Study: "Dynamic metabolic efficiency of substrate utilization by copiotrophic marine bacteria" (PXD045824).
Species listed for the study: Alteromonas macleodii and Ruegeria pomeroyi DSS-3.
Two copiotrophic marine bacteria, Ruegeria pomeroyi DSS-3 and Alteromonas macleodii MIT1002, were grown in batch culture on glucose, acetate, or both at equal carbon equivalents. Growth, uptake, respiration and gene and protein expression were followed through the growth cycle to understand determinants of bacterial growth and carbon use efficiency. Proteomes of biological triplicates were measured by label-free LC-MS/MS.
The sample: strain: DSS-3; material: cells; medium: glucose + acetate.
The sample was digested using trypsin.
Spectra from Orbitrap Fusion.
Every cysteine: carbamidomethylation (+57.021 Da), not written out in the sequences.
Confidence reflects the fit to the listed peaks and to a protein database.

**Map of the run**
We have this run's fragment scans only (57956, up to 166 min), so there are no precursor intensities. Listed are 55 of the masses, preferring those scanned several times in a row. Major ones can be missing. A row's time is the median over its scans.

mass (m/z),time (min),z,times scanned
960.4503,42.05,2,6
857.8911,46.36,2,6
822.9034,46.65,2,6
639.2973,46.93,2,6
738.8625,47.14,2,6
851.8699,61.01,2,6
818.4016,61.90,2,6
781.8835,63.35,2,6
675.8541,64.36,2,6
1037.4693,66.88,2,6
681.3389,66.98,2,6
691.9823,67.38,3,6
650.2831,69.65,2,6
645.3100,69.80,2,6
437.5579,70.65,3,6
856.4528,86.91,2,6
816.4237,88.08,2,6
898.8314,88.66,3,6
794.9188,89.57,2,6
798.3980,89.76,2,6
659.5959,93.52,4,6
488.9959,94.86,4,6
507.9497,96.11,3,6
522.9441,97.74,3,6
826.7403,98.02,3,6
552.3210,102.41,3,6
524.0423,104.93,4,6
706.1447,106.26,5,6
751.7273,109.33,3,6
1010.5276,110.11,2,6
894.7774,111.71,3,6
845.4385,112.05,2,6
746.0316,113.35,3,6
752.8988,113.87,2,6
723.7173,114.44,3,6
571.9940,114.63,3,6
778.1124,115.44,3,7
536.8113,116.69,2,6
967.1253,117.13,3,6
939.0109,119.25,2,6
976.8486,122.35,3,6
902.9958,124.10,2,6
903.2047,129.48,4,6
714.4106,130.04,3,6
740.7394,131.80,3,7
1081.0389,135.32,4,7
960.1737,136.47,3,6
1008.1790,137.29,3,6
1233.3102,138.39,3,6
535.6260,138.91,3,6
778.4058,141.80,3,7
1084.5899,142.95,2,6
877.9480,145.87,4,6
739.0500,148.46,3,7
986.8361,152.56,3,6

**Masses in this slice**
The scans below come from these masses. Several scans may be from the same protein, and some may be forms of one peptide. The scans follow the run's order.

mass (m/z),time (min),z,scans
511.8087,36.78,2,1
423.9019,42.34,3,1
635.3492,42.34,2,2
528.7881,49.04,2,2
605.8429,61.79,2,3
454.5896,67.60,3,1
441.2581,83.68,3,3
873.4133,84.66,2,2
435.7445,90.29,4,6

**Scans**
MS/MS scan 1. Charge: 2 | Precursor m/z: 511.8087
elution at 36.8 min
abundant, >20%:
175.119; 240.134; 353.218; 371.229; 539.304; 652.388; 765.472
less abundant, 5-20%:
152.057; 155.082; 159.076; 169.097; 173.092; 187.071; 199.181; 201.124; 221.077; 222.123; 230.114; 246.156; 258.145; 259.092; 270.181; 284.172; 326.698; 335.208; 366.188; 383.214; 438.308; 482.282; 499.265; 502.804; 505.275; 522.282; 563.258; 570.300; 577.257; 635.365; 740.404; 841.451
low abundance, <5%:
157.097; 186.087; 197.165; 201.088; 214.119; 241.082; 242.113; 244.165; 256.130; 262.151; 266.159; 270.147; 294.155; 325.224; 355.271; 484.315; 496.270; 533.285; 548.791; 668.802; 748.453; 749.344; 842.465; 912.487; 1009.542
Rank 1: EKILGVHAR
Assignment confidence: very high
Protein: ATP-dependent zinc metalloprotease FtsH (ftsH, Q5LNU8)
What each peak is:
* 157.097 = int. GV
* 175.119 = y1
* 240.134 = b2-18
* 246.156 = y2
* 258.145 = b2
* 270.181 = int. LGV
* 294.155 = int. GVH
* 326.698 = y6(2+)
* 353.218 = b3-18
* 355.271 = int. KIL
* 366.188 = y3-17
* 371.229 = b3
* 383.214 = y3
* 482.282 = y4
* 484.315 = b4
* 502.804 = precursor-18(2+)
* 522.282 = y5-17
* 539.304 = y5
* 635.365 = y6-17
* 652.388 = y6
* 748.453 = y7-17
* 765.472 = y7

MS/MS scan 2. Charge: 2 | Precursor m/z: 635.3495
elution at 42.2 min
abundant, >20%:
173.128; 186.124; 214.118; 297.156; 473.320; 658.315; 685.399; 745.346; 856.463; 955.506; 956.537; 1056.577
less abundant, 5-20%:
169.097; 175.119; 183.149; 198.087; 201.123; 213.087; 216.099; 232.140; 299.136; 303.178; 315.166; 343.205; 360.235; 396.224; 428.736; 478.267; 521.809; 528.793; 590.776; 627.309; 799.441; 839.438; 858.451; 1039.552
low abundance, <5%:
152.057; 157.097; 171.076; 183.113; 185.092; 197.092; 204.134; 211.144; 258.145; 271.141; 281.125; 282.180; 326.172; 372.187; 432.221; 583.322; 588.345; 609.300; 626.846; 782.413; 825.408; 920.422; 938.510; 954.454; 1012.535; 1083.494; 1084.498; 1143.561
Rank 1: NVTVGNPDIKGR
Assignment confidence: very high
Protein: ATP-dependent zinc metalloprotease FtsH (ftsH, Q5LNU8)
What each peak is:
* 157.097 = int. VG
* 173.128 = int. VT-28
* 175.119 = y1
* 183.113 = int. VT-18
* 185.092 = int. PD-28
* 186.124 = a2
* 197.092 = b2-17
* 201.123 = int. VT
* 213.087 = int. PD
* 214.118 = b2
* 232.140 = y2
* 258.145 = int. TVG
* 271.141 = int. VGN
* 297.156 = b3-18
* 315.166 = b3
* 326.172 = int. PDI
* 343.205 = y6(2+)
* 360.235 = y3
* 372.187 = int. TVGN
* 396.224 = b4-18
* 428.736 = y8(2+)
* 473.320 = y4
* 478.267 = y9(2+)
* 528.793 = y10(2+)
* 588.345 = y5
* 685.399 = y6
* 782.413 = y7-17
* 799.441 = y7
* 839.438 = y8-17
* 856.463 = y8
* 938.510 = y9-17
* 1039.552 = y10-17
* 1056.577 = y10
Another precursor seems to contribute: QSTPLSPEEQR (2+), giving b2 216.099, y2 303.178, y3 432.221, y5 658.315, y6 745.346, y10 1143.561

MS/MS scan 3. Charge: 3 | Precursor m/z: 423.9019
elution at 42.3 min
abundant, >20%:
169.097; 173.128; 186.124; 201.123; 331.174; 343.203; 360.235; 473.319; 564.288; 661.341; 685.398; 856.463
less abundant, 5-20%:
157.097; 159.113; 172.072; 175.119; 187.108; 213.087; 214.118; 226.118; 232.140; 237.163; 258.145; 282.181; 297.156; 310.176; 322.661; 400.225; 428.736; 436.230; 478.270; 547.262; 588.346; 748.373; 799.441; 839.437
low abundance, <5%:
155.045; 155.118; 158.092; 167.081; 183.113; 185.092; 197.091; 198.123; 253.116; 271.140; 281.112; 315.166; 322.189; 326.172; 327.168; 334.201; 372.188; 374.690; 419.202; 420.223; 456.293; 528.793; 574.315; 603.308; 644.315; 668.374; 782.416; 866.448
The same neutral mass as scan 2, at another charge and at about the same time. Recurring here: scan 2's y5, y6, y6(2+), y7, y8, y8(2+), y9(2+) and y10(2+).
Rank 1: NVTVGNPDIKGR
Assignment confidence: very high
Protein: ATP-dependent zinc metalloprotease FtsH (ftsH, Q5LNU8)
What each peak is:
* 157.097 = int. VG
* 158.092 = y1-17
* 172.072 = int. GN
* 173.128 = int. VT-28
* 175.119 = y1
* 183.113 = int. VT-18
* 185.092 = int. PD-28
* 186.124 = a2
* 197.091 = b2-17
* 201.123 = int. VT
* 213.087 = int. PD
* 214.118 = b2
* 232.140 = y2
* 237.163 = y4(2+)
* 258.145 = int. TVG
* 271.140 = int. VGN
* 297.156 = b3-18
* 315.166 = b3
* 326.172 = int. PDI
* 334.201 = y6-18(2+)
* 343.203 = y6(2+)
* 360.235 = y3
* 372.188 = int. TVGN
* 400.225 = y7(2+)
* 420.223 = y8-17(2+)
* 428.736 = y8(2+)
* 456.293 = y4-17
* 473.319 = y4
* 478.270 = y9(2+)
* 528.793 = y10(2+)
* 588.346 = y5
* 668.374 = y6-17
* 685.398 = y6
* 782.416 = y7-17
* 799.441 = y7
* 839.437 = y8-17
* 856.463 = y8

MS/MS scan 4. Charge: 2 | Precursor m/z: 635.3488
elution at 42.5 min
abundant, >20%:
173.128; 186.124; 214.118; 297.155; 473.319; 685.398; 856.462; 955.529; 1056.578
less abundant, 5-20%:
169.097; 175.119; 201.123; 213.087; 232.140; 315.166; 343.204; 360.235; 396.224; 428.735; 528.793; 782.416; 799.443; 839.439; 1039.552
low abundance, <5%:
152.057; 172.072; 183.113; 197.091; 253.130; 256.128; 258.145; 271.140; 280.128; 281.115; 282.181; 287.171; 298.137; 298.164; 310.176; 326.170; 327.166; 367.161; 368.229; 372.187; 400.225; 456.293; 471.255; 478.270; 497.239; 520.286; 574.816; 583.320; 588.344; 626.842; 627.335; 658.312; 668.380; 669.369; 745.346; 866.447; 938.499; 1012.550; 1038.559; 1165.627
The same neutral mass as scan 3, at another charge and at about the same time. Shared peaks include that scan's y6, y6(2+), y7, y7(2+), y8, y8(2+), y9(2+) and y10(2+).
Rank 1: NVTVGNPDIKGR
Assignment confidence: very high
Protein: ATP-dependent zinc metalloprotease FtsH (ftsH, Q5LNU8)
What each peak is:
* 172.072 = int. GN
* 173.128 = int. VT-28
* 175.119 = y1
* 183.113 = int. VT-18
* 186.124 = a2
* 197.091 = b2-17
* 201.123 = int. VT
* 213.087 = int. PD
* 214.118 = b2
* 232.140 = y2
* 258.145 = int. TVG
* 271.140 = int. VGN
* 287.171 = a3
* 297.155 = b3-18
* 298.137 = b3-17
* 315.166 = b3
* 326.170 = int. PDI
* 343.204 = y6(2+)
* 360.235 = y3
* 372.187 = int. TVGN
* 396.224 = b4-18
* 400.225 = y7(2+)
* 428.735 = y8(2+)
* 456.293 = y4-17
* 471.255 = b5
* 473.319 = y4
* 478.270 = y9(2+)
* 528.793 = y10(2+)
* 588.344 = y5
* 685.398 = y6
* 782.416 = y7-17
* 799.443 = y7
* 839.439 = y8-17
* 856.462 = y8
* 938.499 = y9-17
* 955.529 = y9
* 1038.559 = b10
* 1039.552 = y10-17
* 1056.578 = y10

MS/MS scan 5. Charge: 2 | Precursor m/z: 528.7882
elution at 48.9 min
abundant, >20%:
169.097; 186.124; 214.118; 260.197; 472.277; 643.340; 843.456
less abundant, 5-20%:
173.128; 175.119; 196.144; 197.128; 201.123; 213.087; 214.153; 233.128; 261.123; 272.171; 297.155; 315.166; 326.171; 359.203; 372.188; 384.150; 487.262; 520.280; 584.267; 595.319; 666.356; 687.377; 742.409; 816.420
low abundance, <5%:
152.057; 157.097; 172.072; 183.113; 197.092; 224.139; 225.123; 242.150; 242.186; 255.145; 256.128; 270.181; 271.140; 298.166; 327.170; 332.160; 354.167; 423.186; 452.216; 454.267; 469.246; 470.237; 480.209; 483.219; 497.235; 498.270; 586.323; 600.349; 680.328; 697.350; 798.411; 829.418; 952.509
Against scan 4, this peptide measures about 213.12 Da lighter. The peaks in common include scan 4's b2 and b3. Moved by the same mass: scan 4's y4 to 260.197 (y2 here), y6 to 472.277 (y4 here), y7 to 586.323 (y5 here), y8 to 643.340 (y6 here), y9 to 742.409 (y7 here).
Rank 1: NVTVGNPDIK
Assignment confidence: very high
Protein: ATP-dependent zinc metalloprotease FtsH (ftsH, Q5LNU8)
What each peak is:
* 157.097 = int. VG
* 172.072 = int. GN
* 173.128 = int. VT-28
* 183.113 = int. VT-18
* 186.124 = a2
* 197.092 = b2-17
* 201.123 = int. VT
* 213.087 = int. PD
* 214.118 = b2
* 242.186 = y2-18
* 260.197 = y2
* 271.140 = int. VGN
* 297.155 = b3-18
* 315.166 = b3
* 326.171 = int. PDI
* 372.188 = int. TVGN
* 384.150 = int. GNPD
* 454.267 = y4-18
* 472.277 = y4
* 586.323 = y5
* 643.340 = y6
* 742.409 = y7
* 843.456 = y8
Another precursor seems to contribute: QLESLQSPR (2+), giving y1 175.119, b2 242.150, y2 272.171, y3 359.203, y4 487.262, y5 600.349, y6 687.377, y7 816.420

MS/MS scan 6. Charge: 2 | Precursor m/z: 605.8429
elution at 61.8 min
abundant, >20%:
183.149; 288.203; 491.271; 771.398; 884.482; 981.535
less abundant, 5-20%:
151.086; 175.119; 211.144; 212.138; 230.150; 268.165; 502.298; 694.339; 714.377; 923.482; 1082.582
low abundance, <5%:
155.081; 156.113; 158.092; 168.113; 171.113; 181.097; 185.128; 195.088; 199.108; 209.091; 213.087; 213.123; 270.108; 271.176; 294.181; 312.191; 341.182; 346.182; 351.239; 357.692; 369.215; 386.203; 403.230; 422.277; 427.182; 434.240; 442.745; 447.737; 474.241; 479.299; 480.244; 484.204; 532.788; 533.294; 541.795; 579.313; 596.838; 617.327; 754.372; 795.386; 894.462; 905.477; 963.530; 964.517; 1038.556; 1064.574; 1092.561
Rank 1: KTPLGPDVDLR
Assignment confidence: very high
Protein: ATP-dependent zinc metalloprotease FtsH (ftsH, Q5LNU8)
What each peak is:
* 155.081 = int. GP
* 158.092 = y1-17
* 171.113 = int. LG
* 175.119 = y1
* 181.097 = int. TP-18
* 183.149 = int. PL-28
* 199.108 = int. TP
* 211.144 = int. PL
* 212.138 = b2-18
* 213.087 = int. PD
* 213.123 = b2-17
* 230.150 = b2
* 268.165 = int. PLG
* 270.108 = int. GPD
* 271.176 = y2-17
* 288.203 = y2
* 294.181 = int. TPL-18
* 312.191 = int. TPL
* 357.692 = y6(2+)
* 369.215 = int. TPLG
* 386.203 = y7(2+)
* 403.230 = y3
* 422.277 = b4-18
* 427.182 = int. PDVD
* 442.745 = y8(2+)
* 479.299 = b5-18
* 480.244 = int. PLGPD
* 491.271 = y9(2+)
* 502.298 = y4
* 532.788 = y10-18(2+)
* 533.294 = y10-18(2+)+i
* 541.795 = y10(2+)
* 579.313 = int. PLGPDV
* 596.838 = precursor-18(2+)
* 617.327 = y5
* 714.377 = y6
* 754.372 = y7-17
* 771.398 = y7
* 884.482 = y8
* 905.477 = b9-18
* 923.482 = b9
* 963.530 = y9-18
* 964.517 = y9-17
* 981.535 = y9
* 1064.574 = y10-18
* 1082.582 = y10

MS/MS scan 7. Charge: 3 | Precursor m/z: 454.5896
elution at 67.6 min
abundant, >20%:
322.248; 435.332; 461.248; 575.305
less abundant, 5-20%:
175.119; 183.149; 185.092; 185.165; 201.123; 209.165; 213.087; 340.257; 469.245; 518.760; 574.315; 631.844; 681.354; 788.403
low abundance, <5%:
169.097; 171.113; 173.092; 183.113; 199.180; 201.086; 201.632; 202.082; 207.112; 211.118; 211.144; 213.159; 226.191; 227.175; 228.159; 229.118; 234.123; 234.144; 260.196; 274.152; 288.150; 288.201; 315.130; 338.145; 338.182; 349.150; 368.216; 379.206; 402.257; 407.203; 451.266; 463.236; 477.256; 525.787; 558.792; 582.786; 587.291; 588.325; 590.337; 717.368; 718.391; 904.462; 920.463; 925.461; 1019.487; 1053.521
Rank 1: VILDGEQIRYR
Assignment confidence: very high
Protein: ATP-dependent zinc metalloprotease FtsH (ftsH, Q5LNU8)
What each peak is:
* 175.119 = y1
* 185.165 = a2
* 213.159 = b2
* 315.130 = int. GEQ
* 338.182 = y2
* 368.216 = y5(2+)
* 461.248 = y7(2+)
* 477.256 = y3-17
* 518.760 = y8(2+)
* 575.305 = y9(2+)
* 590.337 = y4-17
* 631.844 = y10(2+)
* 718.391 = y5-17
* 904.462 = y7-17
* 1019.487 = y8-17
Another precursor seems to contribute: VAAENFQQHAEHYLR (4+), giving b2 171.113, y2 288.201, y3 451.266, y4 588.325, y5 717.368, y6 788.403, y7 925.461, y8 1053.521

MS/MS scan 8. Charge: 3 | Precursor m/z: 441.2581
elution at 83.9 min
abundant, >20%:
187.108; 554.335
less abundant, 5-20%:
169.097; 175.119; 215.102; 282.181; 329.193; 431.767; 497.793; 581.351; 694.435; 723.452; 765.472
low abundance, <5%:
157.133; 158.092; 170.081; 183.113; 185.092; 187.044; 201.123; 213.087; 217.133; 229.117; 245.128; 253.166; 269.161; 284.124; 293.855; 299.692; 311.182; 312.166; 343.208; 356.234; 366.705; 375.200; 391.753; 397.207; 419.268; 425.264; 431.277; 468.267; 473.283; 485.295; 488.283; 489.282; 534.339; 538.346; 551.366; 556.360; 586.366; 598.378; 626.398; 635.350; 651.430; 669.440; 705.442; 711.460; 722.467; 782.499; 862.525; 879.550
Rank 1: DVLDPALLRPGR
Assignment confidence: very high
Protein: ATP-dependent zinc metalloprotease FtsH (ftsH, Q5LNU8)
What each peak is:
* 158.092 = y1-17
* 169.097 = int. PA
* 175.119 = y1
* 185.092 = int. DP-28
* 187.108 = a2
* 201.123 = int. LD-28
* 213.087 = int. DP
* 215.102 = b2
* 229.117 = int. LD
* 282.181 = int. PAL
* 284.124 = int. DPA
* 299.692 = y5(2+)
* 311.182 = y3-18
* 312.166 = y3-17
* 329.193 = y3
* 356.234 = y6(2+)
* 391.753 = y7(2+)
* 397.207 = int. LDPA
* 431.767 = y8-17(2+)
* 468.267 = y4-17
* 485.295 = y4
* 488.283 = b9-18(2+)
* 489.282 = y9-17(2+)
* 497.793 = y9(2+)
* 551.366 = int. PALLR
* 554.335 = y10(2+)
* 581.351 = y5-17
* 598.378 = y5
* 694.435 = y6-17
* 711.460 = y6
* 765.472 = y7-17
* 782.499 = y7
* 862.525 = y8-17
* 879.550 = y8

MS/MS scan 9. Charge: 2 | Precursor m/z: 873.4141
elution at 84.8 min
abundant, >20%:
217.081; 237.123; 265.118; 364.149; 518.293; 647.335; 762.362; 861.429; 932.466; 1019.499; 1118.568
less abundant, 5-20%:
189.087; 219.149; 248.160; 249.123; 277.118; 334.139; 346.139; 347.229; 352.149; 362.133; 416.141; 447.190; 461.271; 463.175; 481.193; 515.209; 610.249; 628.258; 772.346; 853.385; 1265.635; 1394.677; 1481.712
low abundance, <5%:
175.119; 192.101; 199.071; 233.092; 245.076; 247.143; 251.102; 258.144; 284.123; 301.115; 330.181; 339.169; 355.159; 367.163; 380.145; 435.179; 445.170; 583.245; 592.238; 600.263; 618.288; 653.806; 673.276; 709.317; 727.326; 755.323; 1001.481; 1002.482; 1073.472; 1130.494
Rank 1: TYSEFVSAVDEGNVTK
Assignment confidence: very high
Protein: ATP-dependent zinc metalloprotease FtsH (ftsH, Q5LNU8)
What each peak is:
* 189.087 = int. SE-28
* 199.071 = int. SE-18
* 217.081 = int. SE
* 219.149 = int. FV-28
* 233.092 = int. YS-18
* 237.123 = a2
* 245.076 = int. DE
* 247.143 = int. FV
* 248.160 = y2
* 249.123 = int. EF-28
* 251.102 = int. YS
* 258.144 = int. VSA
* 265.118 = b2
* 277.118 = int. EF
* 301.115 = int. EGN
* 334.139 = b3-18
* 346.139 = int. SEF-18
* 347.229 = y3
* 352.149 = b3
* 362.133 = int. YSE-18
* 364.149 = int. SEF
* 380.145 = int. YSE
* 416.141 = int. DEGN
* 461.271 = y4
* 481.193 = b4
* 518.293 = y5
* 600.263 = a5
* 610.249 = b5-18
* 628.258 = b5
* 647.335 = y6
* 709.317 = b6-18
* 727.326 = b6
* 762.362 = y7
* 861.429 = y8
* 932.466 = y9
* 1001.481 = y10-18
* 1002.482 = y10-18+i
* 1019.499 = y10
* 1118.568 = y11
* 1265.635 = y12
* 1394.677 = y13
* 1481.712 = y14

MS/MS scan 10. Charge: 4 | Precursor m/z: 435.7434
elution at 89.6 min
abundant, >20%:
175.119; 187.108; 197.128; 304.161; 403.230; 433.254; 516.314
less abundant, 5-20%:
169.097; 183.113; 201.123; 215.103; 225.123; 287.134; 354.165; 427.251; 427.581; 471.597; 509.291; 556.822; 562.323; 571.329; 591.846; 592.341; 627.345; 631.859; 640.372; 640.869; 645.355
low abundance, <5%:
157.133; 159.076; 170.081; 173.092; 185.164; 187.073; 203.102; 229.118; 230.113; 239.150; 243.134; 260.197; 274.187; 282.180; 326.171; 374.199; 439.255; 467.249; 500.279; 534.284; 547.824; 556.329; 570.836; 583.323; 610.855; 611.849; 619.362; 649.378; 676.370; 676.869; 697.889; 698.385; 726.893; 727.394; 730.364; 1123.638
Rank 1: DVLDPALLRPGRFDR
Assignment confidence: high
Protein: ATP-dependent zinc metalloprotease FtsH (ftsH, Q5LNU8)
What each peak is:
* 169.097 = int. PA
* 175.119 = y1
* 187.108 = a2
* 201.123 = int. LD-28
* 215.103 = b2
* 229.118 = int. LD
* 282.180 = int. PAL
* 326.171 = int. LDP
* 374.199 = y6(2+)
* 433.254 = y11(3+)
* 471.597 = y12(3+)
* 500.279 = y8-17(2+)
* 509.291 = y13(3+)
* 556.329 = y9-18(2+)
* 556.822 = y9-17(2+)
* 591.846 = y10-18(2+)
* 592.341 = y10-17(2+)
* 640.372 = y11-18(2+)
* 640.869 = y11-17(2+)
* 649.378 = y11(2+)
* 697.889 = y12-18(2+)
* 698.385 = y12-18(2+)+i
* 730.364 = y6-17

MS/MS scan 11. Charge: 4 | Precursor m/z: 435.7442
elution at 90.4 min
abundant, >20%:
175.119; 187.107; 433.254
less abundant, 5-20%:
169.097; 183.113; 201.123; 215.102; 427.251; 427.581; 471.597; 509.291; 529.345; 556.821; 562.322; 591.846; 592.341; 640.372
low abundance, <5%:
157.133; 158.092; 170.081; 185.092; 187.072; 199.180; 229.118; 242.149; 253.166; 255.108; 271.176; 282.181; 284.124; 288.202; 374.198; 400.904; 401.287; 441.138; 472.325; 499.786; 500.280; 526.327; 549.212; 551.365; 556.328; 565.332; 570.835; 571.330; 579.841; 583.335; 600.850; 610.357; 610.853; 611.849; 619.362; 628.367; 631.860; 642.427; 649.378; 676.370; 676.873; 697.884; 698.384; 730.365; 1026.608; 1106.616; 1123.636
The same precursor as scan 10. Recurring here: scan 10's b2, y1, y6(2+), y11(2+), y11(3+), y12(3+) and y13(3+).
Rank 1: DVLDPALLRPGRFDR
Assignment confidence: very high
Protein: ATP-dependent zinc metalloprotease FtsH (ftsH, Q5LNU8)
What each peak is:
* 158.092 = y1-17
* 169.097 = int. PA
* 175.119 = y1
* 187.107 = a2
* 201.123 = int. LD-28
* 215.102 = b2
* 229.118 = int. LD
* 282.181 = int. PAL
* 284.124 = int. DPA
* 374.198 = y6(2+)
* 400.904 = y10(3+)
* 433.254 = y11(3+)
* 471.597 = y12(3+)
* 499.786 = y8-18(2+)
* 500.280 = y8-17(2+)
* 509.291 = y13(3+)
* 551.365 = int. PALLR
* 556.328 = y9-18(2+)
* 556.821 = y9-17(2+)
* 565.332 = y9(2+)
* 591.846 = y10-18(2+)
* 592.341 = y10-17(2+)
* 600.850 = y10(2+)
* 640.372 = y11-18(2+)
* 649.378 = y11(2+)
* 697.884 = y12-18(2+)
* 698.384 = y12-17(2+)
* 730.365 = y6-17

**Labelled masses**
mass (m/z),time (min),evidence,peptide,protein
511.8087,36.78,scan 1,EKILGVHAR,ftsH
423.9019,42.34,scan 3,NVTVGNPDIKGR,ftsH
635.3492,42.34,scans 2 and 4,NVTVGNPDIKGR,ftsH
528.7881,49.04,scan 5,NVTVGNPDIK,ftsH
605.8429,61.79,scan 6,KTPLGPDVDLR,ftsH
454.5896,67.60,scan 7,VILDGEQIRYR,ftsH
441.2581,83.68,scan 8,DVLDPALLRPGR,ftsH
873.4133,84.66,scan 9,TYSEFVSAVDEGNVTK,ftsH
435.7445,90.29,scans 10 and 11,DVLDPALLRPGRFDR,ftsH

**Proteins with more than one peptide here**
- Scans 1, 2, 3, 4, 5, 6, 7, 8, 9, 10 and 11: 8 peptides of ATP-dependent zinc metalloprotease FtsH (ftsH, Q5LNU8). These scans cover residues 39-65 and 305-351 of its 639 residues.